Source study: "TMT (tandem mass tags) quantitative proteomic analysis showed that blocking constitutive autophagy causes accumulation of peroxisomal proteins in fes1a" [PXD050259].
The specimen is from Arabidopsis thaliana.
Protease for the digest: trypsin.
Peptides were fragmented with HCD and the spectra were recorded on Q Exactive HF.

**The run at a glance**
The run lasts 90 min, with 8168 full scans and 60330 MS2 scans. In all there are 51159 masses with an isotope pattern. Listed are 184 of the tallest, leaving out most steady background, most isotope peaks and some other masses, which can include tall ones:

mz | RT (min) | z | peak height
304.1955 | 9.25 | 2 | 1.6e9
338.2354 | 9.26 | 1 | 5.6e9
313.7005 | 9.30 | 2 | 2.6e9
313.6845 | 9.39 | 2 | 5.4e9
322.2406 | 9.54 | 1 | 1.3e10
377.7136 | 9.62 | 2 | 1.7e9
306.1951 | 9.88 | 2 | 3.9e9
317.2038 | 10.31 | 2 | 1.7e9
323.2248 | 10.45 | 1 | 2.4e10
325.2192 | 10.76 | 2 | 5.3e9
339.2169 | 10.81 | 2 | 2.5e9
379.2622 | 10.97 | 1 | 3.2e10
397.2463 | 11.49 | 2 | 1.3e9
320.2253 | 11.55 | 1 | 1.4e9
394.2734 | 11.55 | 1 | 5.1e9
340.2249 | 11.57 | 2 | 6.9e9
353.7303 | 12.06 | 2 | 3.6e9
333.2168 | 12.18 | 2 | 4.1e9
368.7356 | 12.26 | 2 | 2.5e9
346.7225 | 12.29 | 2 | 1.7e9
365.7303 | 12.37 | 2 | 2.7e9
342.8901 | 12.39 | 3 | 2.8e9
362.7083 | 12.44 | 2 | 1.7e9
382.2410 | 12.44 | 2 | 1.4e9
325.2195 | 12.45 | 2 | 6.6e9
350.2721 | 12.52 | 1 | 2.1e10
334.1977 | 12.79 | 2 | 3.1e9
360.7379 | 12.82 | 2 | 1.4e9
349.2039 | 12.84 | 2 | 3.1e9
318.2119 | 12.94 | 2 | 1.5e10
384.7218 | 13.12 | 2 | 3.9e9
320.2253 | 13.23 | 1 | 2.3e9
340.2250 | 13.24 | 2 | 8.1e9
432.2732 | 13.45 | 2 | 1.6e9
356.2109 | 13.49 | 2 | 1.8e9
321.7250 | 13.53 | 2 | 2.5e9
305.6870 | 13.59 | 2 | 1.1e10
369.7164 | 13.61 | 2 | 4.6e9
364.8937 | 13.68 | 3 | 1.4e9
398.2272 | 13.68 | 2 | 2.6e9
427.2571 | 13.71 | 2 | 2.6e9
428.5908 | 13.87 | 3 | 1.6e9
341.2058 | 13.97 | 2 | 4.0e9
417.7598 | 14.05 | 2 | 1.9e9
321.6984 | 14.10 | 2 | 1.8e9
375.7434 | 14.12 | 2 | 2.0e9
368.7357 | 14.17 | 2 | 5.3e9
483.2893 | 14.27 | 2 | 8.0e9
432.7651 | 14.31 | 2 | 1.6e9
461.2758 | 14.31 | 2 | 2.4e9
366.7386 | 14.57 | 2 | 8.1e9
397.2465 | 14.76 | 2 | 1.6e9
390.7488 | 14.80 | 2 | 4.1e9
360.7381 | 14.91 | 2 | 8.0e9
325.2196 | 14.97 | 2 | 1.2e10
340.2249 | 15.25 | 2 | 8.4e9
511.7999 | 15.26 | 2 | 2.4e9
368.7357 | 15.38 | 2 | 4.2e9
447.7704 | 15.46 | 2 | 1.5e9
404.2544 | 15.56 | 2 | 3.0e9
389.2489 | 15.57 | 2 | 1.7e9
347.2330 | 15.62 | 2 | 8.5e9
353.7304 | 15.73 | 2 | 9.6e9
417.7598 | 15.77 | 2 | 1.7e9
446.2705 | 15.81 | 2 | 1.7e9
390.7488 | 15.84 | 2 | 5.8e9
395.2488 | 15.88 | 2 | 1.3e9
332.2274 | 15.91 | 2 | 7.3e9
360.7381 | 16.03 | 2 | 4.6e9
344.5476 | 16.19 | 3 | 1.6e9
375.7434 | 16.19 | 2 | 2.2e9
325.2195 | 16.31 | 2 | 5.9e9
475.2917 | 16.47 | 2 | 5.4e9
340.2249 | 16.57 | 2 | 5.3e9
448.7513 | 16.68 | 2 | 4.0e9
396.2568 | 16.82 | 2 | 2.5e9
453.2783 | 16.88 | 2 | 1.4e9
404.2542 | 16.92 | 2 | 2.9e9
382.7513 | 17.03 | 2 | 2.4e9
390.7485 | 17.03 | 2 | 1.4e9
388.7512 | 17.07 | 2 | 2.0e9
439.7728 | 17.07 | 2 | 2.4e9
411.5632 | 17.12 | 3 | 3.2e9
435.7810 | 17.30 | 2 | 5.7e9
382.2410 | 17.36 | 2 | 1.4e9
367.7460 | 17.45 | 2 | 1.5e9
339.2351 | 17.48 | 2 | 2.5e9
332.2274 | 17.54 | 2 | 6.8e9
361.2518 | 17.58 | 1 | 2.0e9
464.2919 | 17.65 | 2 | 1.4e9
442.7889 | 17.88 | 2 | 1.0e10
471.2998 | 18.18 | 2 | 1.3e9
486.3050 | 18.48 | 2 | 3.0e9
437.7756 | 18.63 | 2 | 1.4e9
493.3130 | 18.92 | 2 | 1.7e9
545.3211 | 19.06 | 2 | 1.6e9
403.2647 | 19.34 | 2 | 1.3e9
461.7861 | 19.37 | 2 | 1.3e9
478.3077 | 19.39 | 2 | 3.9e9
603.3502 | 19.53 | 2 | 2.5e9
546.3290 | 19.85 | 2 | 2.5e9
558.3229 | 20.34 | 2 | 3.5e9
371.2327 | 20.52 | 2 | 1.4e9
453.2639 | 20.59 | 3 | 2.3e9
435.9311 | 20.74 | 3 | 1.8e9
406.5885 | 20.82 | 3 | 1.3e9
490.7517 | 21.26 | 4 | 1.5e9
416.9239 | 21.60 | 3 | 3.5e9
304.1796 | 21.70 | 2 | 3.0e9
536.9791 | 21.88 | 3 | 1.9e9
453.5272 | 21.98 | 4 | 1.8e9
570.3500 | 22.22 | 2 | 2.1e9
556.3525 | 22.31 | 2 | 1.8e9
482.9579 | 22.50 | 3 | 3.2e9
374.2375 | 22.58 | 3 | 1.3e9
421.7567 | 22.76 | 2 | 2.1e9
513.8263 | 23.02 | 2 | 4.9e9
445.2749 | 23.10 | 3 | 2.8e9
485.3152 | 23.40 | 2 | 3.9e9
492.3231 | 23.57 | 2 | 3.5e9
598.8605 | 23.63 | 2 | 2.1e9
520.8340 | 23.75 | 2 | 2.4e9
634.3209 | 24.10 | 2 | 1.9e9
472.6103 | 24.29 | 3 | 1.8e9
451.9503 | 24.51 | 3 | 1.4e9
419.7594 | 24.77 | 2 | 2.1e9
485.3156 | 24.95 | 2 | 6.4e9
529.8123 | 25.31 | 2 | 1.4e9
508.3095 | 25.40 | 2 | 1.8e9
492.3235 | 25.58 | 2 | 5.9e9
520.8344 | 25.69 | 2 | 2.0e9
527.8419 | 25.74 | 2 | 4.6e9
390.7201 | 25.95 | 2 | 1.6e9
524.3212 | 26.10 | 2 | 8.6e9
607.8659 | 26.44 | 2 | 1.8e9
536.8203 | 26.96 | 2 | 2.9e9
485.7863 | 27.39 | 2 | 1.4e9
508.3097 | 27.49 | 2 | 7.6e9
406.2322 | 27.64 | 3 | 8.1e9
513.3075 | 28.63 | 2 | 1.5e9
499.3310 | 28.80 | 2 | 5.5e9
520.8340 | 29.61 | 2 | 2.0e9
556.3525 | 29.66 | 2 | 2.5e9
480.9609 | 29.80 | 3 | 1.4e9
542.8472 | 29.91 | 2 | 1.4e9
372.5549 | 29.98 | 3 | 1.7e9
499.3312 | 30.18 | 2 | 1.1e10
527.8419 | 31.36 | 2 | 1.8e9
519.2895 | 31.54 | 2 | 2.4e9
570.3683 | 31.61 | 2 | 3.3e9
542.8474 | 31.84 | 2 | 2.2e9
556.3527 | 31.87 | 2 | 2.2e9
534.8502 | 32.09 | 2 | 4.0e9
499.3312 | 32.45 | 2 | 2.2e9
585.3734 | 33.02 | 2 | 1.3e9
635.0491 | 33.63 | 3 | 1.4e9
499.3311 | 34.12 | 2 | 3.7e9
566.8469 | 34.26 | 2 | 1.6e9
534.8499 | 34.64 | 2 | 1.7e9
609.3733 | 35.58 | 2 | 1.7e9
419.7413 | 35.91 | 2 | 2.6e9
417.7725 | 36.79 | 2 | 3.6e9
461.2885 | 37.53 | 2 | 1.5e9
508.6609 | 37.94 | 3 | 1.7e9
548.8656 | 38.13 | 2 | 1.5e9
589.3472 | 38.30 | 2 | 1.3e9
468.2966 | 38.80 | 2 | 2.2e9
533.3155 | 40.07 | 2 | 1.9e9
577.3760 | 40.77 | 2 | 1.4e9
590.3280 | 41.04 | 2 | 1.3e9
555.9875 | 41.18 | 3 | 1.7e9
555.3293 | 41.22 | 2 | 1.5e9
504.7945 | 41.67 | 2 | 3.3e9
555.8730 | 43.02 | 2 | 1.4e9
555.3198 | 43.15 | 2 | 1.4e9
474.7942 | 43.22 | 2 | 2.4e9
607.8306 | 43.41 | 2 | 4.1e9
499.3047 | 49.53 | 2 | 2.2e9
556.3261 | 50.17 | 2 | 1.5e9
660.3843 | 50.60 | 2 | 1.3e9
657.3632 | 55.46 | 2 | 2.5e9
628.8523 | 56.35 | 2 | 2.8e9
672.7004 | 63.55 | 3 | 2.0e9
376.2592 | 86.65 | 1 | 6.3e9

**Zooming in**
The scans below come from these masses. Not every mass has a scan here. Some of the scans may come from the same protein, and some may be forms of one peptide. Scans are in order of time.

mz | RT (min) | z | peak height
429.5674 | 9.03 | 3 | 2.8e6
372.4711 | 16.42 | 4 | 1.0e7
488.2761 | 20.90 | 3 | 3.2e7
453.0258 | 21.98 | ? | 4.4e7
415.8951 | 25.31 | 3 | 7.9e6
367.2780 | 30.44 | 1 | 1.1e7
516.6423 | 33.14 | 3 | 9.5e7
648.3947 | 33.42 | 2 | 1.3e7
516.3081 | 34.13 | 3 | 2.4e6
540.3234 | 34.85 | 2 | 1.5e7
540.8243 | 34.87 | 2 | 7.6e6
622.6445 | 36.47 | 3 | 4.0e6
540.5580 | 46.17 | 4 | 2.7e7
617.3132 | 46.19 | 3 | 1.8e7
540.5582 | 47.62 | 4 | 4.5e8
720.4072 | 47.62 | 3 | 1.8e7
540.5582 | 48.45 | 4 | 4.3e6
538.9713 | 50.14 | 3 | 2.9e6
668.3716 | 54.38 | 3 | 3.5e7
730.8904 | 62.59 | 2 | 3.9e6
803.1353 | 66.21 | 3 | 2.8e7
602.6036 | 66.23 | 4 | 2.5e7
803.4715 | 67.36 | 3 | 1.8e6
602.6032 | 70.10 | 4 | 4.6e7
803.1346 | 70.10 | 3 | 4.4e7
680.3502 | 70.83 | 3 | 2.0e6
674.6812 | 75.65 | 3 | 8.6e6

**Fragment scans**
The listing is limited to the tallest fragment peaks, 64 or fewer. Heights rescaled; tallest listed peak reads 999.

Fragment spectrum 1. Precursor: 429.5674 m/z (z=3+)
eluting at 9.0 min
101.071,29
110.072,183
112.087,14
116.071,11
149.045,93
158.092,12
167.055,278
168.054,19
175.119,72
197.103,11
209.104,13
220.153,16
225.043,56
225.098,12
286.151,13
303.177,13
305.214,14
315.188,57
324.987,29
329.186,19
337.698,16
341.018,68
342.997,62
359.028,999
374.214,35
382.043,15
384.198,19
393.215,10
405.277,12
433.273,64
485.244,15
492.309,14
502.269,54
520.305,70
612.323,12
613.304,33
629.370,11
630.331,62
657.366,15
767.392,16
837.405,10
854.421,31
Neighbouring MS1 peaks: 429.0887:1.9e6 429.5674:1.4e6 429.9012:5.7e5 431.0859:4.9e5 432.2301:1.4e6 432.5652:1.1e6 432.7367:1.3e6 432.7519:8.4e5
Candidate peptides:
* [TMTpro]-QSHQQAQR (confidence 99%)
Fragment assignments: imm Q (101.071), imm H (110.072), imm R-NH3 (112.087), y1-NH3 (158.092), y1 (175.119), y2-NH3 (286.151), y2 (303.177), tag ion (305.214), b3^2 (329.186), y3 (374.214), y6^2 (384.198), b4^2 (393.215), a1 (405.277), b1 (433.273), y4-NH3 (485.244), a2 (492.309), y4 (502.269), b2 (520.305), y5-NH3 (613.304), a3 (629.370), y5 (630.331), b3 (657.366), y6 (767.392), y7 (854.421)

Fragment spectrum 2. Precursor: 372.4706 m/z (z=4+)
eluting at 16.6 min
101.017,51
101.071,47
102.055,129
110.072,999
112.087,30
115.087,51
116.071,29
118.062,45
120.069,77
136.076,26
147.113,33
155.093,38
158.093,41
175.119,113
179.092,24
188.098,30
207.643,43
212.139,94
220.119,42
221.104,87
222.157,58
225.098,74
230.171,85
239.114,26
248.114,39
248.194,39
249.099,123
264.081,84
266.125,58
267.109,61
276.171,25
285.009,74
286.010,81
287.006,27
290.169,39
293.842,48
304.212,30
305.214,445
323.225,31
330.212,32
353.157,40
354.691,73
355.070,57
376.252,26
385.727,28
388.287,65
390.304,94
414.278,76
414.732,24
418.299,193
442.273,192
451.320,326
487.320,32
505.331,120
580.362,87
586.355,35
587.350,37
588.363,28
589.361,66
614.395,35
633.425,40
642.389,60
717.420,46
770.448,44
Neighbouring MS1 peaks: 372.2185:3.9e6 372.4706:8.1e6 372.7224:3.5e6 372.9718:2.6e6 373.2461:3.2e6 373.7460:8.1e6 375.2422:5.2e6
Candidate peptides:
* [TMTpro]-LSHQHEK[TMTpro] (confidence 99%)
Fragment assignments: imm Q (101.071), imm E (102.055), imm H (110.072), tag ion (305.214), int(SHQ) (353.157), b4^2 (385.727), a1 (390.304), y4-NH3^2 (414.732), b1 (418.299), y1 (451.320), b2-H2O (487.320), b2 (505.331), y2 (580.362), a3 (614.395), b3 (642.389), y3 (717.420), b4 (770.448)

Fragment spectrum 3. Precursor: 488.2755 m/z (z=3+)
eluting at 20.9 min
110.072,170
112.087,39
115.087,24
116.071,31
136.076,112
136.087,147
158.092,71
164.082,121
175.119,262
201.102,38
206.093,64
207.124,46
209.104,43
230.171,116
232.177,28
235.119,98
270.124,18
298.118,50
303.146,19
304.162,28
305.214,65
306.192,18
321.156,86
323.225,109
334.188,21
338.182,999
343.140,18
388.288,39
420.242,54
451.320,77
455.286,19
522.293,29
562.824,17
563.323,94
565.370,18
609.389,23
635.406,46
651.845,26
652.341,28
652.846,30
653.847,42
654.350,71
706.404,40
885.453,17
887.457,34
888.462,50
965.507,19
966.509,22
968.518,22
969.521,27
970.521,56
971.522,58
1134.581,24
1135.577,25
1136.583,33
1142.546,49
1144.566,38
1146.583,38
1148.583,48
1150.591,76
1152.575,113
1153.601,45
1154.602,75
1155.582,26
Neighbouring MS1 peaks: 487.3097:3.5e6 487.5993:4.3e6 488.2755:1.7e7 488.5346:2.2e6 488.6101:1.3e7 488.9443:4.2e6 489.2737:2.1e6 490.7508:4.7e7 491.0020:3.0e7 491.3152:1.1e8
Candidate peptides:
* [TMTpro]-DGK[TMTpro]TDYR (confidence 90%)
Fragment assignments: imm R-NH3 (112.087), imm Y (136.076), y1-NH3 (158.092), y1 (175.119), tag ion (305.214), y2-NH3 (321.156), y2 (338.182), b1 (420.242), b3^2 (455.286), y6^2 (522.293), b5^2 (563.323), int(GK[TMTpro]TD) (706.404)

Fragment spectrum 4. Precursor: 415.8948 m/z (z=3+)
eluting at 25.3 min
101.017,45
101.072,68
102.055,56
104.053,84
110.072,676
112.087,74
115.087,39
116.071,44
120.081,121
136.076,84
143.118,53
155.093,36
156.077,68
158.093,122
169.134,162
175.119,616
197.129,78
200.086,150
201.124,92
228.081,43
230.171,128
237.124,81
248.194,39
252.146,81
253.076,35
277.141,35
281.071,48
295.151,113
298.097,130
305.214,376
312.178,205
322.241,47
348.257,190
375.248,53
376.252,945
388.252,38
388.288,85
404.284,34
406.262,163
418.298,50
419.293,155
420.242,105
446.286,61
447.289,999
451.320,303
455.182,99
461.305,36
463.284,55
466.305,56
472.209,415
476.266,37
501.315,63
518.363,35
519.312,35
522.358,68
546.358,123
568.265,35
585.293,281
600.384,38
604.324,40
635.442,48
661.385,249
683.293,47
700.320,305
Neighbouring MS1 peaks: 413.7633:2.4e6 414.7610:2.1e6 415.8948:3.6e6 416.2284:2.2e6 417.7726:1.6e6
Candidate peptides:
* [TMTpro]-AAVDLC[Carbamidomethyl]HR (confidence 99%)
Fragment assignments: imm H (110.072), imm R-NH3 (112.087), y1-NH3 (158.093), y1 (175.119), y2-NH3 (295.151), int(C[Carbamidomethyl]H) (298.097), tag ion (305.214), y2 (312.178), a1 (348.257), b1 (376.252), a2 (419.293), b2 (447.289), y3-NH3 (455.182), y3 (472.209), a3 (518.363), b3 (546.358), y4-NH3 (568.265), y4 (585.293), b4 (661.385), y5-NH3 (683.293), y5 (700.320)

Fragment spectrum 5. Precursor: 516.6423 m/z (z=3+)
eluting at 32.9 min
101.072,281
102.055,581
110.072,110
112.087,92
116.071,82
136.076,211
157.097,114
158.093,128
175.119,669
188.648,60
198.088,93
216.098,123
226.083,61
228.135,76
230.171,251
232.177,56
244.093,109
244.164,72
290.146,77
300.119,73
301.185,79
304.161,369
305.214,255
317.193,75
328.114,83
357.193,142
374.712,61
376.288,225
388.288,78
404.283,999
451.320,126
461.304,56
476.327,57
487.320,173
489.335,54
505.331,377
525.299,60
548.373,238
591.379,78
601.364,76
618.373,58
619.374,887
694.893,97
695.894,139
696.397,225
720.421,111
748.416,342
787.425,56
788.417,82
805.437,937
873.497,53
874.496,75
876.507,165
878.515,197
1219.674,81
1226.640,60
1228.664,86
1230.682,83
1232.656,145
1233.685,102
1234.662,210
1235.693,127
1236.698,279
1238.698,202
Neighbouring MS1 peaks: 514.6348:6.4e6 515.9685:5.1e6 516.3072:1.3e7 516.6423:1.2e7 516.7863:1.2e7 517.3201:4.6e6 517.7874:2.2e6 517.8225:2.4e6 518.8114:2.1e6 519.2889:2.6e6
Candidate peptides:
* [TMTpro]-K[TMTpro]LTYEER selected as M+1 (confidence 30%)
Fragment assignments: imm E (102.055), imm R-NH3 (112.087), imm Y (136.076), y1-NH3 (158.093), y1 (175.119), y2 (304.161), tag ion (305.214), b3^2 (476.327)

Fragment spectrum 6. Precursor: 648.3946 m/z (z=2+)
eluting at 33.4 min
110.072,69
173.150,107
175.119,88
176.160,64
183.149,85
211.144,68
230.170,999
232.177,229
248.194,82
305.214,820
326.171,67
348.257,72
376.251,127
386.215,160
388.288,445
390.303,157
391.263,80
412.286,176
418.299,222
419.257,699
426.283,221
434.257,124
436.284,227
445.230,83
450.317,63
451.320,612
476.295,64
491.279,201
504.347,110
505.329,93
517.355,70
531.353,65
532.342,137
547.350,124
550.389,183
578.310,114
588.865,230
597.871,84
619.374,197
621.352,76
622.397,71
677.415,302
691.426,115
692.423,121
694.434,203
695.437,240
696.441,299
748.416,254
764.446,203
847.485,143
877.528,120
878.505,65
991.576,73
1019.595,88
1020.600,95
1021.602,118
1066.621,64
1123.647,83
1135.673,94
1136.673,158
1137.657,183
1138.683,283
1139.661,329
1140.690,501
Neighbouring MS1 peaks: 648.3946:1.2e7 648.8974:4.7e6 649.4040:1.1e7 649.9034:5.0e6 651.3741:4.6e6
Candidate peptides: no reliable match

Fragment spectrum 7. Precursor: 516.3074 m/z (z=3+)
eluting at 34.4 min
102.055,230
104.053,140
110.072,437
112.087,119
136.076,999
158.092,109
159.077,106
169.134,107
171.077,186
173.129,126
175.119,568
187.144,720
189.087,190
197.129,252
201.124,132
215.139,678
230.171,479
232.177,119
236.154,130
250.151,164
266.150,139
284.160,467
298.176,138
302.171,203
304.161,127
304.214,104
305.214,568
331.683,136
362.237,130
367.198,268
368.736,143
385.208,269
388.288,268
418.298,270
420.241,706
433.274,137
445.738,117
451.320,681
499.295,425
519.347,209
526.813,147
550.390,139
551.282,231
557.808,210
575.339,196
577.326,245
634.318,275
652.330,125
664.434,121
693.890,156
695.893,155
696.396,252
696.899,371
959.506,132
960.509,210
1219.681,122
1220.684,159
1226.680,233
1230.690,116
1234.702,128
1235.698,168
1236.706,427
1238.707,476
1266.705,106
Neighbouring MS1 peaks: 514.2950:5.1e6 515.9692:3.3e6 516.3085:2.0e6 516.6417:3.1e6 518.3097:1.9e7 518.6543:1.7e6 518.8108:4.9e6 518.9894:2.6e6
Candidate peptides:
* [TMTpro]-LTYEERK[TMTpro] (confidence 65%)
Fragment assignments: imm E (102.055), imm R-NH3 (112.087), imm Y (136.076), y2^2 (304.214), tag ion (305.214), y3^2 (368.736), b1 (418.298), y1 (451.320), b2 (519.347)

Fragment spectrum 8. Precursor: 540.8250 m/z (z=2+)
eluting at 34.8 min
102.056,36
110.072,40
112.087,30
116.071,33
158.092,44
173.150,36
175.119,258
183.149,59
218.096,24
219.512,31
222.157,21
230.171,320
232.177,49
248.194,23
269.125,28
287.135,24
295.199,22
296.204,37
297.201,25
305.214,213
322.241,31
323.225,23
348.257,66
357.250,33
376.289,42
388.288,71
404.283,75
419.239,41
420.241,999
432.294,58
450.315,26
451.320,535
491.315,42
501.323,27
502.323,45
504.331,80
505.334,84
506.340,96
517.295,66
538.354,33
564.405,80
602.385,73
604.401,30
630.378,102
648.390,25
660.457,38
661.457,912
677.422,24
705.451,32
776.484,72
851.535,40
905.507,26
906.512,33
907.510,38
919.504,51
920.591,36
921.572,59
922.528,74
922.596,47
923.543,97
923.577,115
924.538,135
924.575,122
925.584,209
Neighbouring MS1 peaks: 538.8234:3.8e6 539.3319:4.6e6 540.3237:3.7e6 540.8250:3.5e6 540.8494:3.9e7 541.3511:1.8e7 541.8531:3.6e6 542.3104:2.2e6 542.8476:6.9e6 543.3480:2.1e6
Candidate peptides:
* [TMTpro]-VSLTAER selected as M+1 (confidence 75%)
Fragment assignments: imm E (102.056), imm R-NH3 (112.087), y1-NH3 (158.092), y1 (175.119), y2-NH3 (287.135), tag ion (305.214), a1 (376.289), b1 (404.283), b2 (491.315), b3 (604.401), b4 (705.451), b5 (776.484)

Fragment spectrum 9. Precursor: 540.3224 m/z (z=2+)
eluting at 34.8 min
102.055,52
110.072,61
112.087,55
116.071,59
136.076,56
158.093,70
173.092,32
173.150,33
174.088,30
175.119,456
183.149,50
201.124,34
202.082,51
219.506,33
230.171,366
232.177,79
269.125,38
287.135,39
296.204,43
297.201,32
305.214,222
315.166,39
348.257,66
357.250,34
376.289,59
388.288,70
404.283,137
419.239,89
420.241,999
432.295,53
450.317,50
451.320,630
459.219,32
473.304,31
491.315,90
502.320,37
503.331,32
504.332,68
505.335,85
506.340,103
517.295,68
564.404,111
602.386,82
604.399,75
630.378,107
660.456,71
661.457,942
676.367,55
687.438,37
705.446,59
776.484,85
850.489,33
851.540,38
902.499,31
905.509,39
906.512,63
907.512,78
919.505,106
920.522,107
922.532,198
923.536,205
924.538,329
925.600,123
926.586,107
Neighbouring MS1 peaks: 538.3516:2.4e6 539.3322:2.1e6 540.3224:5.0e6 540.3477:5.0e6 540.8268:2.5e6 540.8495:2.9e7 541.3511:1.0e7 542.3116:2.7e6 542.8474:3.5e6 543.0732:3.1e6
Candidate peptides:
* [TMTpro]-VSLTAER (confidence 99%)
Fragment assignments: imm E (102.055), imm R-NH3 (112.087), y1-NH3 (158.093), y1 (175.119), y2-NH3 (287.135), tag ion (305.214), a1 (376.289), b1 (404.283), y4-NH3 (459.219), b2-H2O (473.304), b2 (491.315), b3 (604.399), y6 (676.367), b4-H2O (687.438), b4 (705.446), b5 (776.484)

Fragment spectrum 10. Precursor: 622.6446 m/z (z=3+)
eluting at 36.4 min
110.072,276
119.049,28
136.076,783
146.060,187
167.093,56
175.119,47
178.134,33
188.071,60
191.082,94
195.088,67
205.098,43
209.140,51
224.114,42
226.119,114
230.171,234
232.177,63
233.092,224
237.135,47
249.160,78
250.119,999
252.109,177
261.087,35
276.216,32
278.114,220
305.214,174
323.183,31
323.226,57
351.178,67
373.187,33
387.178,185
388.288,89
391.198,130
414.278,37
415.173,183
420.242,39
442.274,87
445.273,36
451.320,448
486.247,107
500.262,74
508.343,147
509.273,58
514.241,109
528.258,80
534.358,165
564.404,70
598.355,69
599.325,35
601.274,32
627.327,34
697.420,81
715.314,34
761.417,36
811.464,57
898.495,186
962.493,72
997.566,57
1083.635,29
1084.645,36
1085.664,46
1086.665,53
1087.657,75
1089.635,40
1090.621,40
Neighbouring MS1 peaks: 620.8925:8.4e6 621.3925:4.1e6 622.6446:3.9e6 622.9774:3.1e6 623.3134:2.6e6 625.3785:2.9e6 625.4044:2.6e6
Candidate peptides:
* NYIYGGHVSNYM[Oxidation]K[TMTpro] (confidence 99%)
Fragment assignments: imm H (110.072), imm Y (136.076), int(GH-CO) (167.093), int(GH) (195.088), int(HV-CO) (209.140), int(HV) (237.135), a2 (250.119), int(GGH) (252.109), b2-NH3 (261.087), b2 (278.114), tag ion (305.214), int(GGHV) (351.178), b3-H2O (373.187), b3 (391.198), int(YGGH) (415.173), y1 (451.320), y2-CH4SO (534.358), y2 (598.355), y3-CH4SO (697.420), y3 (761.417), y4-CH4SO (811.464), y5-CH4SO (898.495), y5 (962.493), y6-CH4SO (997.566)

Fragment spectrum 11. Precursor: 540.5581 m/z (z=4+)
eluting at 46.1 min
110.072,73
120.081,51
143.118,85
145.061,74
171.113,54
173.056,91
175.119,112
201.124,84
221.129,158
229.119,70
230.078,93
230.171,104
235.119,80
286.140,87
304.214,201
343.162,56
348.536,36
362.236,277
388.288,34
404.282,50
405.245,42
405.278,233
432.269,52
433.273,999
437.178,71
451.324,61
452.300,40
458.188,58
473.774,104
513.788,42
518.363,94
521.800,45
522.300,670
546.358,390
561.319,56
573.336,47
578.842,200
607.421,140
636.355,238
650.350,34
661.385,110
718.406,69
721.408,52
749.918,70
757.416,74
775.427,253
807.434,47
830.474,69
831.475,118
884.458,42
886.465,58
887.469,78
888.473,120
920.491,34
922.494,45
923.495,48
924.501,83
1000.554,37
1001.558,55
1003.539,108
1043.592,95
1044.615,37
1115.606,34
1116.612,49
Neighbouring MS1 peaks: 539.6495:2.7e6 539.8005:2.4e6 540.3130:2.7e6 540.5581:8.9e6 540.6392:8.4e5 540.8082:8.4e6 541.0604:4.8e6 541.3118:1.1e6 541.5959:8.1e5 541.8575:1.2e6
Candidate peptides:
* [TMTpro]-GALDGGLDIPHSDK[TMTpro]R (confidence 99%)
Fragment assignments: imm H (110.072), int(GL-CO) (143.118), int(DG-CO) (145.061), int(GL) (171.113), int(DG) (173.056), y1 (175.119), int(LD-CO) (201.124), int(LD) (229.119), int(DGG) (230.078), int(PH) (235.119), int(LDG) (286.140), y2^2 (304.214), int(LDGG) (343.162), y6^3 (348.536), b1 (362.236), y4^2 (405.245), a2 (405.278), b2 (433.273), int(PHSD) (437.178), y5^2 (473.774), y6-NH3^2 (513.788), a3 (518.363), y6^2 (522.300), b3 (546.358), y7^2 (578.842), y2 (607.421), y8^2 (636.355), b4 (661.385), b5 (718.406), y10^2 (721.408), y11^2 (749.918), b6-H2O (757.416), b6 (775.427), y12^2 (807.434), b8 (1003.539), y6 (1043.592)

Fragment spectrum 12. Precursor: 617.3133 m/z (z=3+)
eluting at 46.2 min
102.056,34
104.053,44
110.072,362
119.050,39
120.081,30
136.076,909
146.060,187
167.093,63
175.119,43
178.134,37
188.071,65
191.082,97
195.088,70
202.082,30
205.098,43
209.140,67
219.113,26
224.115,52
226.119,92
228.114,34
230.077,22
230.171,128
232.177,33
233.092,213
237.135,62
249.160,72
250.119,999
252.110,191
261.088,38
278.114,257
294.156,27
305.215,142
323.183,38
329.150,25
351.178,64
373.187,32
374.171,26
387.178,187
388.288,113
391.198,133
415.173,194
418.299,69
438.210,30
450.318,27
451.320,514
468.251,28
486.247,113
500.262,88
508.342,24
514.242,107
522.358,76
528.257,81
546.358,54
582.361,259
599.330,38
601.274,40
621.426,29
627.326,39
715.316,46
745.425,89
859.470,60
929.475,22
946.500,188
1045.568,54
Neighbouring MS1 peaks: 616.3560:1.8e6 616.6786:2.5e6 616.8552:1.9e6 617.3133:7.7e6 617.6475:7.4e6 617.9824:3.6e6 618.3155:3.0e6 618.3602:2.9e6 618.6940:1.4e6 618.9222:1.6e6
Compared with scan 10, the neutral mass is about 15.99 Da lighter. Recurring here: that scan's b2, b3 and y1. Shifted by that mass: that scan's y2 to 582.361, y3 to 745.425, y5 to 946.500.
Candidate peptides:
* NYIYGGHVSNYMK[TMTpro] (confidence 99%)
Fragment assignments: imm M (104.053), imm H (110.072), imm Y (136.076), int(GH-CO) (167.093), int(GH) (195.088), int(SN) (202.082), int(HV-CO) (209.140), int(HV) (237.135), a2 (250.119), int(GGH) (252.110), b2-NH3 (261.088), b2 (278.114), int(GHV) (294.156), tag ion (305.215), int(GGHV) (351.178), b3-H2O (373.187), b3-NH3 (374.171), b3 (391.198), int(YGGH) (415.173), int(HVSN) (438.210), y1 (451.320), y2 (582.361), y3 (745.425), y4 (859.470), y5-NH3 (929.475), y5 (946.500), y6 (1045.568)

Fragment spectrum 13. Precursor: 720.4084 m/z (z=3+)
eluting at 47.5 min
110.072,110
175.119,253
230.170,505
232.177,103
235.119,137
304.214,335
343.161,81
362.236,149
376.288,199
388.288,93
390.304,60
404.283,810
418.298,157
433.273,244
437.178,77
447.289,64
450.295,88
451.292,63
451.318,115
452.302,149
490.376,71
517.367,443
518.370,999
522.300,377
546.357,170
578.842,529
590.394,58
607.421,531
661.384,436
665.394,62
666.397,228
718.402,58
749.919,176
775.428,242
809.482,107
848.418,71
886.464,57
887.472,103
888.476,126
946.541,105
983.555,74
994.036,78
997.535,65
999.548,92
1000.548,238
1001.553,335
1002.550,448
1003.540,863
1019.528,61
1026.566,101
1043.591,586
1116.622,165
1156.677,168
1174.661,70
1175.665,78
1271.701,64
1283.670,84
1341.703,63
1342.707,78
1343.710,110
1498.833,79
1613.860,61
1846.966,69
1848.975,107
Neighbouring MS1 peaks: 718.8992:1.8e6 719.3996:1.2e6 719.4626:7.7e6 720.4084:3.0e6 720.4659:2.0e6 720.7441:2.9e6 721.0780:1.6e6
The same neutral mass as scan 11, at another charge. Shared peaks include that scan's b8, y1, y2, y2^2, y6, y6^2, y7^2 and y11^2.
Candidate peptides:
* [TMTpro]-GALDGGLDIPHSDK[TMTpro]R (confidence 99%)
Fragment assignments: imm H (110.072), y1 (175.119), int(PH) (235.119), y2^2 (304.214), int(LDGG) (343.161), b1 (362.236), b2 (433.273), int(PHSD) (437.178), y6^2 (522.300), b3 (546.357), y7^2 (578.842), y2-NH3 (590.394), y2 (607.421), b4 (661.384), b5 (718.402), y11^2 (749.919), b6 (775.428), y4 (809.482), y5 (946.541), b8 (1003.540), y6-NH3 (1026.566), y6 (1043.591), b9 (1116.622), y7 (1156.677), y8 (1271.701), y11 (1498.833), y12 (1613.860)

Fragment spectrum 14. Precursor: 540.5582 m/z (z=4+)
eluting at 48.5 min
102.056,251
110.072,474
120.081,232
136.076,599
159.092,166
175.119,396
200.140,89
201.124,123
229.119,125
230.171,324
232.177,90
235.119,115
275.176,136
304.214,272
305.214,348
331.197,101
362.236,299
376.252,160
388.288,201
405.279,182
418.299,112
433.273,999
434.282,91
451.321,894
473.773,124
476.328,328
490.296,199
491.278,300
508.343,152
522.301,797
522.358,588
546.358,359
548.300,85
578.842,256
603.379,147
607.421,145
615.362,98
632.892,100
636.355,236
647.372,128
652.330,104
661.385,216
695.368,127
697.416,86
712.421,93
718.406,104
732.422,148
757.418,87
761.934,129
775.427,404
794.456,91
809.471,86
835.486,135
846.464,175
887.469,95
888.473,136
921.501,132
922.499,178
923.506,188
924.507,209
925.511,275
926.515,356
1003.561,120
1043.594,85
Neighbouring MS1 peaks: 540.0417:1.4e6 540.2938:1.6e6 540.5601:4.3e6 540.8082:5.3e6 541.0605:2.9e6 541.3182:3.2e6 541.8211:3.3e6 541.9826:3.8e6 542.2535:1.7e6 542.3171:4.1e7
The same neutral mass as scan 13, at another charge. Shared peaks include scan 13's b5, b6, y1, y2, y2^2, y6, y6^2 and y7^2.
Candidate peptides:
* [TMTpro]-GALDGGLDIPHSDK[TMTpro]R (confidence 99%)
Fragment assignments: imm H (110.072), y1 (175.119), y2^2 (304.214), tag ion (305.214), b1 (362.236), a2 (405.279), b2 (433.273), y5^2 (473.773), y6^2 (522.301), b3 (546.358), y7^2 (578.842), y2 (607.421), y8^2 (636.355), b4 (661.385), b5 (718.406), b6-H2O (757.418), b6 (775.427), y6 (1043.594)

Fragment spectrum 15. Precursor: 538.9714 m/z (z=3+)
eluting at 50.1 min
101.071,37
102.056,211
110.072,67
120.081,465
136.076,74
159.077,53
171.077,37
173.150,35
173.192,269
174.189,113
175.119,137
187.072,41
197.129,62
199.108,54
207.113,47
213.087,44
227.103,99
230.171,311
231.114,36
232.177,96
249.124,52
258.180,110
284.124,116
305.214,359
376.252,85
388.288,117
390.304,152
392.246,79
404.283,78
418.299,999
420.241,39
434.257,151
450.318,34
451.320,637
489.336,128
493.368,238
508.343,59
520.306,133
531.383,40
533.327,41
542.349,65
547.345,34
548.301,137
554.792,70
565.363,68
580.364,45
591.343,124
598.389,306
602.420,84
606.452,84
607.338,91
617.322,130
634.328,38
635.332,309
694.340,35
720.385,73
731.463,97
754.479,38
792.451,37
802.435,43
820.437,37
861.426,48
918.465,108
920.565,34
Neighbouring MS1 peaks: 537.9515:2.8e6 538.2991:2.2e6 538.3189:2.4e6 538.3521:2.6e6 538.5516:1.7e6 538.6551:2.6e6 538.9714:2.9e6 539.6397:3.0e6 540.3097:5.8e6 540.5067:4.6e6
Candidate peptides:
* [TMTpro]-ENSPEGVFK[TMTpro] (confidence 95%)
Fragment assignments: imm E (102.056), imm F (120.081), int(PEG) (284.124), tag ion (305.214), b1 (434.257), y1 (451.320), a2 (520.306), b2 (548.301), y2 (598.389), a3 (607.338), b3-H2O (617.322), b3 (635.332), y4 (754.479), b5 (861.426)

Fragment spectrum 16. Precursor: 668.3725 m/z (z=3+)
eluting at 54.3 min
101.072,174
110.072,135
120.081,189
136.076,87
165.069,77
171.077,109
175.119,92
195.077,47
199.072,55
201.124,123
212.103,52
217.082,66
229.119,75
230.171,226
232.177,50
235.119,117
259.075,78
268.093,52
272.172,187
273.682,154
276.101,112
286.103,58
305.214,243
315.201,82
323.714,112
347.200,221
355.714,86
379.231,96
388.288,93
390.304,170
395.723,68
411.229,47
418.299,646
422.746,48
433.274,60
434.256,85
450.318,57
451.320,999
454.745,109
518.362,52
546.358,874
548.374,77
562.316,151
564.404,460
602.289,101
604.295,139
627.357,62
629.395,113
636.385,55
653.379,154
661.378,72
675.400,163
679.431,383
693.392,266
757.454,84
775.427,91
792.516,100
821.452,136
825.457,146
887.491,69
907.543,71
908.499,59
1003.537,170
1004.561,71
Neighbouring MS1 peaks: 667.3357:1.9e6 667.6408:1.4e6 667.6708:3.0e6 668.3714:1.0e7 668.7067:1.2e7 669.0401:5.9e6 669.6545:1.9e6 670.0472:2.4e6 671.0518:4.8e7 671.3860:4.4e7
Compared with scan 11, the neutral mass is about 156.11 Da lighter. Shared peaks include that scan's b2, b3, b4, b6 and b8. Shifted by that mass, divided by the ion's charge: scan 11's y2 to 451.320 (y1 here), y5^2 to 395.723 (y4^2 here), y6 to 887.491 (y5 here).
Candidate peptides:
* [TMTpro]-GALDGGLDIPHSDK[TMTpro] (confidence 99%)
Fragment assignments: imm H (110.072), tag ion (305.214), y4^2 (395.723), b2 (433.274), y1 (451.320), a3 (518.362), b3 (546.358), y3 (653.379), b4 (661.378), b6 (775.427), y5 (887.491), b8 (1003.537)

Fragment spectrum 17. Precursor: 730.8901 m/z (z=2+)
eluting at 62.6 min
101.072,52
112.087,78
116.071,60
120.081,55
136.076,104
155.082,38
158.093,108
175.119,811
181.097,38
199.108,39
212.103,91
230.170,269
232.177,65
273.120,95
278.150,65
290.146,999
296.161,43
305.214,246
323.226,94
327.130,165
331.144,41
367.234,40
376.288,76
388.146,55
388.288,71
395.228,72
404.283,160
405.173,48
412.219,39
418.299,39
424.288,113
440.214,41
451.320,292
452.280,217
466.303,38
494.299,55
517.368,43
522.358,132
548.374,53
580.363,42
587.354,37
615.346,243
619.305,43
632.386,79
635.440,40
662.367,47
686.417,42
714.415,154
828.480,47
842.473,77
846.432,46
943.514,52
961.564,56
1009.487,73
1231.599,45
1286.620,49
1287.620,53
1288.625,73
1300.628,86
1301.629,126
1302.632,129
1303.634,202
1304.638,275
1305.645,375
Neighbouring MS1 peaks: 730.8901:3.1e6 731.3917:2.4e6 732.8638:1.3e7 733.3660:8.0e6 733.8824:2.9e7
Candidate peptides:
* [TMTpro]-FYVQTLDDR (confidence 99%)
Fragment assignments: imm Q (101.072), imm R-NH3 (112.087), imm F (120.081), imm Y (136.076), y1-NH3 (158.093), y1 (175.119), y2-NH3 (273.120), y2 (290.146), tag ion (305.214), y3-NH3 (388.146), y3 (405.173), a1 (424.288), b1 (452.280), a2 (587.354), b2 (615.346), y5 (619.305), a3 (686.417), b3 (714.415), b4 (842.473), y7 (846.432), b5 (943.514), y8 (1009.487)

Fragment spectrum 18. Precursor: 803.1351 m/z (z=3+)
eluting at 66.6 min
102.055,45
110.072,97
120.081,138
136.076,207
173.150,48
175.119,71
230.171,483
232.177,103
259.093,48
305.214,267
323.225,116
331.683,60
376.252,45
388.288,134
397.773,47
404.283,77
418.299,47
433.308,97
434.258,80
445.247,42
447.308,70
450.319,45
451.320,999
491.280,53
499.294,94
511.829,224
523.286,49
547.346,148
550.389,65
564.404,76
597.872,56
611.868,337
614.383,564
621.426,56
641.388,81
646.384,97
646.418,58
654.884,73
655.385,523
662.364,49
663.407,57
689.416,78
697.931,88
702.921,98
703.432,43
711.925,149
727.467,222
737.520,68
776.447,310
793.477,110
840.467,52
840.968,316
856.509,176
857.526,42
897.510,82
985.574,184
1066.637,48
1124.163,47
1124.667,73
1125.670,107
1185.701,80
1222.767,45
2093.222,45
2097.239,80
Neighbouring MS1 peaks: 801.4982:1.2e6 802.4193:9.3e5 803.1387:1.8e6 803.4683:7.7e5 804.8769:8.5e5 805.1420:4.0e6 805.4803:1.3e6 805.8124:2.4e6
Candidate peptides:
* [TMTpro]-K[TMTpro]GVEAESIEELYK[TMTpro] (confidence 99%)
Fragment assignments: imm E (102.055), imm Y (136.076), int(EE) (259.093), tag ion (305.214), b2^2 (397.773), y1-H2O (433.308), b3^2 (447.308), y1 (451.320), b4^2 (511.829), b5^2 (547.346), b6^2 (611.868), y2 (614.383), b7-H2O^2 (646.384), b7^2 (655.385), b8-H2O^2 (702.921), b8^2 (711.925), y3 (727.467), b1 (737.520), b9^2 (776.447), b10^2 (840.968), y4 (856.509), b11^2 (897.510)

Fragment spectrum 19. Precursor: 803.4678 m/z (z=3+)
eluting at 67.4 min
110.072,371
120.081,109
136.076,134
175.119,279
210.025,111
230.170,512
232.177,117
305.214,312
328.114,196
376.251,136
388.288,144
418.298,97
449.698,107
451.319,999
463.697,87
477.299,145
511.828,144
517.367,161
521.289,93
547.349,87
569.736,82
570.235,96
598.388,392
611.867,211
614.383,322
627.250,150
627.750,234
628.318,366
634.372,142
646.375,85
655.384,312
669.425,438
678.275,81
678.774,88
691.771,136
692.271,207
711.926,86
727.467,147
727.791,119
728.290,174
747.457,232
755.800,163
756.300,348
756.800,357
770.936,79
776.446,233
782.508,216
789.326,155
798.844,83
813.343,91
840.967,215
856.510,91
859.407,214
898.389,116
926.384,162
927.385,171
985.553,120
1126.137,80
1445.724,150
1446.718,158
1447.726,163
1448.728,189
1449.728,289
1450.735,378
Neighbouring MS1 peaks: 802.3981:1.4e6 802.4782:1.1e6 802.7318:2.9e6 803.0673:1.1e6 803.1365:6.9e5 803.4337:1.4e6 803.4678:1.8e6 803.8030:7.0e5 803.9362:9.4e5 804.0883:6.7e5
Candidate peptides:
* [TMTpro]-K[TMTpro]GVEAESIEELYK[TMTpro] selected as M+1 (confidence 99%)
Fragment assignments: imm Y (136.076), tag ion (305.214), y1 (451.319), b4^2 (511.828), b5^2 (547.349), b6^2 (611.867), y2 (614.383), b7-H2O^2 (646.375), b7^2 (655.384), b8^2 (711.926), y3 (727.467), b9^2 (776.446), b10^2 (840.967), y4 (856.510), y5 (985.553)

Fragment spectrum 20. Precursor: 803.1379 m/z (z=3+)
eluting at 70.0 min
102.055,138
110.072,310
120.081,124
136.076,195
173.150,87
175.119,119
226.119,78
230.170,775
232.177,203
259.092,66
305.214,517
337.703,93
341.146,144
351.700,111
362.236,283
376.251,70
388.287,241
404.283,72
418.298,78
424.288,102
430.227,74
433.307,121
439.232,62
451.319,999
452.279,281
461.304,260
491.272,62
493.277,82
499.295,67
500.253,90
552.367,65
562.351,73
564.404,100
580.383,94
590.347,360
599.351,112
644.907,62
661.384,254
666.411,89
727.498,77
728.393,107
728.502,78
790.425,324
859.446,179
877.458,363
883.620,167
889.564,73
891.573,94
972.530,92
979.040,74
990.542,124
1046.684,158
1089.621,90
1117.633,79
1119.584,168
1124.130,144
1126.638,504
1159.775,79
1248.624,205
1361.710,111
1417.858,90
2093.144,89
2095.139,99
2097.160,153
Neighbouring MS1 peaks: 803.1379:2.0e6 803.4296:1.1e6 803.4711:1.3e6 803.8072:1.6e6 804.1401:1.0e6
Candidate peptides:
* [TMTpro]-GVEAESIEELYK[TMTpro]K[TMTpro] (confidence 99%)
Fragment assignments: imm E (102.055), imm Y (136.076), int(EE) (259.092), tag ion (305.214), b1 (362.236), a2 (433.307), y1 (451.319), b2 (461.304), a3 (562.351), y4^2 (580.383), b3 (590.347), y5^2 (644.907), b4 (661.384), b5 (790.425), b6-H2O (859.446), b6 (877.458), y2 (883.620), b7-H2O (972.530), b12^2 (979.040), b7 (990.542), y3 (1046.684), b8 (1119.584), y4 (1159.775), b9 (1248.624), b10 (1361.710), y6 (1417.858)

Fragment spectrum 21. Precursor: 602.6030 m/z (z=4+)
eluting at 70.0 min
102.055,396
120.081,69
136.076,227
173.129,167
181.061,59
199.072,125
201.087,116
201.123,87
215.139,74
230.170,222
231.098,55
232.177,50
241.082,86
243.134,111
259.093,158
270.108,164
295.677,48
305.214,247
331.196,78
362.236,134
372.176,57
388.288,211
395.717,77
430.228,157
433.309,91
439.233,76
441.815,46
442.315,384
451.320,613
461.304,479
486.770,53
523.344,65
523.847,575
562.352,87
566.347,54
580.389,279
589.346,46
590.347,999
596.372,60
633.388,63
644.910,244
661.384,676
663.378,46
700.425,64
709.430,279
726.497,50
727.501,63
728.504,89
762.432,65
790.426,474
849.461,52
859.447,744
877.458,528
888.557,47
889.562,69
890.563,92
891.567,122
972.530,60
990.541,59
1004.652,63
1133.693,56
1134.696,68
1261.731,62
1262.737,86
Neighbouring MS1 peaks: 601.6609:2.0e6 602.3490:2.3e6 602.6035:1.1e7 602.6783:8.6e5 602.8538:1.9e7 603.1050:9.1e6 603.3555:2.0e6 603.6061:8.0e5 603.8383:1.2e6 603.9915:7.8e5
The same neutral mass as scan 20, at another charge and at about the same time. The peaks in common include scan 20's b3, b4, b5, b6, b7, y1, y4^2 and y5^2.
Candidate peptides:
* [TMTpro]-GVEAESIEELYK[TMTpro]K[TMTpro] (confidence 99%)
Fragment assignments: imm E (102.055), imm Y (136.076), int(SI-CO) (173.129), int(EA) (201.087), int(SI) (201.123), int(IE-CO) (215.139), int(EE-CO) (231.098), int(EE-H2O) (241.082), int(IE) (243.134), int(EE) (259.093), tag ion (305.214), b1 (362.236), int(IEE) (372.176), a2 (433.309), y2^2 (442.315), y1 (451.320), b2 (461.304), y3^2 (523.847), a3 (562.352), y4^2 (580.389), b3 (590.347), int(YK[TMTpro]) (596.372), a4 (633.388), y5^2 (644.910), b4 (661.384), y6-H2O^2 (700.425), y6^2 (709.430), a5 (762.432), b5 (790.426), a6 (849.461), b6-H2O (859.447), b6 (877.458), b7-H2O (972.530), b7 (990.541)

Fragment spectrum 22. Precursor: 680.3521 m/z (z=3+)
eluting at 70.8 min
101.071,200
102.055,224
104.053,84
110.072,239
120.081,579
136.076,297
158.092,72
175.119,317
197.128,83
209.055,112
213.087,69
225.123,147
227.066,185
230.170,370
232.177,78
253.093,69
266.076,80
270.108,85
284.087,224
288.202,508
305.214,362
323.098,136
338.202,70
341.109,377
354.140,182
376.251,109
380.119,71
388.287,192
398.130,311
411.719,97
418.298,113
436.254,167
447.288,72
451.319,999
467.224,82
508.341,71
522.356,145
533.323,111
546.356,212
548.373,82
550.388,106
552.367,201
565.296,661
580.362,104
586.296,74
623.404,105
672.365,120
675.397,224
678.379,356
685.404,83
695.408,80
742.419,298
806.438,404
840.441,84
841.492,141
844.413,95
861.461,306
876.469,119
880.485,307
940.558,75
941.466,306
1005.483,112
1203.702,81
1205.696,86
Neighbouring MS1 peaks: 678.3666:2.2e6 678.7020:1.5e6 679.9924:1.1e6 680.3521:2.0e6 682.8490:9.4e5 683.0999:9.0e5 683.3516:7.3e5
Candidate peptides:
* [TMTpro]-MELQLNPGDSVM[Oxidation]DIR selected as M+1 (confidence 95%)
Fragment assignments: imm Q (101.071), imm E (102.055), imm M (104.053), y1-NH3 (158.092), y1 (175.119), int(PGD) (270.108), y2 (288.202), tag ion (305.214), b1 (436.254), b2 (565.296), y6-CH4SO (672.365), b3 (678.379), b4 (806.438), y8-CH4SO (844.413), y9-CH4SO (941.466)

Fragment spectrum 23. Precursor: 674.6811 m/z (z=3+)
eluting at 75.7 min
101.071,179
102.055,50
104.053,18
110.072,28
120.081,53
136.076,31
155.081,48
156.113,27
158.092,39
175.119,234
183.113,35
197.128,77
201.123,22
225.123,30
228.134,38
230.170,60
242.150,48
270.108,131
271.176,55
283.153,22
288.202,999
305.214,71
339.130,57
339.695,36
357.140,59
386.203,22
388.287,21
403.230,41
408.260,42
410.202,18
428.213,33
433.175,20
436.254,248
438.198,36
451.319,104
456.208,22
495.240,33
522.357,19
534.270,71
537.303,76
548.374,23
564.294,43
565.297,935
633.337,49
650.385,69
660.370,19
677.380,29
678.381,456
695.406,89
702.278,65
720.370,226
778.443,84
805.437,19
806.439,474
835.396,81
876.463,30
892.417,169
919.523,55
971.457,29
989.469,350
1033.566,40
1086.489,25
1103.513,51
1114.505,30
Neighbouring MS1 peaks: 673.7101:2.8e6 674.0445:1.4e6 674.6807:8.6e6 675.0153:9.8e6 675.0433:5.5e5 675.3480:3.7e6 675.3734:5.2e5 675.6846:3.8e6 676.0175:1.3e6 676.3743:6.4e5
Candidate peptides:
* [TMTpro]-MELQLNPGDSVMDIR (confidence 99%)
Fragment assignments: imm Q (101.071), imm E (102.055), imm M (104.053), int(PG) (155.081), y1-NH3 (158.092), y1 (175.119), int(LN) (228.134), int(LQ) (242.150), int(PGD) (270.108), y2-NH3 (271.176), y2 (288.202), tag ion (305.214), int(PGDS) (357.140), y3-NH3 (386.203), y3 (403.230), a1 (408.260), int(DSVM) (433.175), b1 (436.254), y8-NH3^2 (438.198), int(PGDSV) (456.208), y9^2 (495.240), y4 (534.270), a2 (537.303), b2 (565.297), y5 (633.337), a3 (650.385), b3-H2O (660.370), b3 (678.381), y6 (720.370), a4 (778.443), b4 (806.439), y7 (835.396), y8 (892.417), b5 (919.523), y9-H2O (971.457), y9 (989.469), b6 (1033.566), y10-NH3 (1086.489), y10 (1103.513)

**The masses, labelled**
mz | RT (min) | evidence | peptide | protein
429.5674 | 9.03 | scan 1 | [TMTpro]-QSHQQAQR | Cytosolic IMP-GMP specific 5-nucleotidase, putative (Q8RWN4)
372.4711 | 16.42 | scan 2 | [TMTpro]-LSHQHEK[TMTpro] | FMT
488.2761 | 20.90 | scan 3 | [TMTpro]-DGK[TMTpro]TDYR | RPL5A (or a close relative)
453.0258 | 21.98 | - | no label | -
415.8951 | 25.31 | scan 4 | [TMTpro]-AAVDLC[Carbamidomethyl]HR | Cytosolic IMP-GMP specific 5-nucleotidase, putative (Q8RWN4)
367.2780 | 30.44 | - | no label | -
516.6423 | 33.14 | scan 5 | [TMTpro]-K[TMTpro]LTYEER selected as M+1 (only a guess) | RPL5A (or a close relative), if the peptide is right
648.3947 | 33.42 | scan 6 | no label | -
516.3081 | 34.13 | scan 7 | [TMTpro]-LTYEERK[TMTpro] (uncertain) | RPL5A (or a close relative), if the peptide is right
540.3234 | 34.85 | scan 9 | [TMTpro]-VSLTAER | MES14
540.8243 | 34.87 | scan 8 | [TMTpro]-VSLTAER selected as M+1 (uncertain) | MES14, if the peptide is right
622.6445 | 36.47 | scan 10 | NYIYGGHVSNYM[Oxidation]K[TMTpro] | RPL5A (or a close relative)
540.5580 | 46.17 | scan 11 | [TMTpro]-GALDGGLDIPHSDK[TMTpro]R | RPL5A (or a close relative)
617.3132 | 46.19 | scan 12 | NYIYGGHVSNYMK[TMTpro] | RPL5A (or a close relative)
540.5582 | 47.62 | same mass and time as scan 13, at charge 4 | [TMTpro]-GALDGGLDIPHSDK[TMTpro]R | RPL5A (or a close relative)
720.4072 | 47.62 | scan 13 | [TMTpro]-GALDGGLDIPHSDK[TMTpro]R | RPL5A (or a close relative)
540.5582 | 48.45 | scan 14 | [TMTpro]-GALDGGLDIPHSDK[TMTpro]R | RPL5A (or a close relative)
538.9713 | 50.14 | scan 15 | [TMTpro]-ENSPEGVFK[TMTpro] | MES14
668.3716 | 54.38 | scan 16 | [TMTpro]-GALDGGLDIPHSDK[TMTpro] | RPL5A (or a close relative)
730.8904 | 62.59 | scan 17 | [TMTpro]-FYVQTLDDR | MES14
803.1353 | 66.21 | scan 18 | [TMTpro]-K[TMTpro]GVEAESIEELYK[TMTpro] | RPL5A
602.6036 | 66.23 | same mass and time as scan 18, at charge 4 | [TMTpro]-K[TMTpro]GVEAESIEELYK[TMTpro] | RPL5A
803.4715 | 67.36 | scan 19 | [TMTpro]-K[TMTpro]GVEAESIEELYK[TMTpro] selected as M+1 | RPL5A
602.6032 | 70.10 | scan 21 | [TMTpro]-GVEAESIEELYK[TMTpro]K[TMTpro] | RPL5A
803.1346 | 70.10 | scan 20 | [TMTpro]-GVEAESIEELYK[TMTpro]K[TMTpro] | RPL5A
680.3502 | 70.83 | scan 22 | [TMTpro]-MELQLNPGDSVM[Oxidation]DIR selected as M+1 | FMT
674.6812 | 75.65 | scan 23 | [TMTpro]-MELQLNPGDSVMDIR | FMT

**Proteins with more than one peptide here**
- Scans 1 and 4: 2 peptides of Cytosolic IMP-GMP specific 5-nucleotidase, putative (At1g75210, Q8RWN4). These scans cover residues 310-317 and 569-576 of its 642 residues.
- Scans 2, 22 and 23: 2 peptides of Clustered mitochondria protein (FMT, F4J5S1). These scans cover residues 120-134 and 1211-1217 of its 1407 residues.
- Scans 3, 10, 11, 12, 13, 14, 16, 18, 19, 20 and 21: 6 peptides of Large ribosomal subunit protein uL18z (RPL5A, Q8LBI1). These scans cover residues 25-31, 164-178, 196-208 and 228-241 of its 301 residues. 4 of the peptides could also come from a close relative. Scans 5 and 7 may belong here too.
- Scans 9, 15 and 17: 3 peptides of Putative methylesterase 14, chloroplastic (MES14, Q9FVW3). These scans cover residues 279-285, 292-300 and 313-321 of its 348 residues. Scan 8 may belong here too.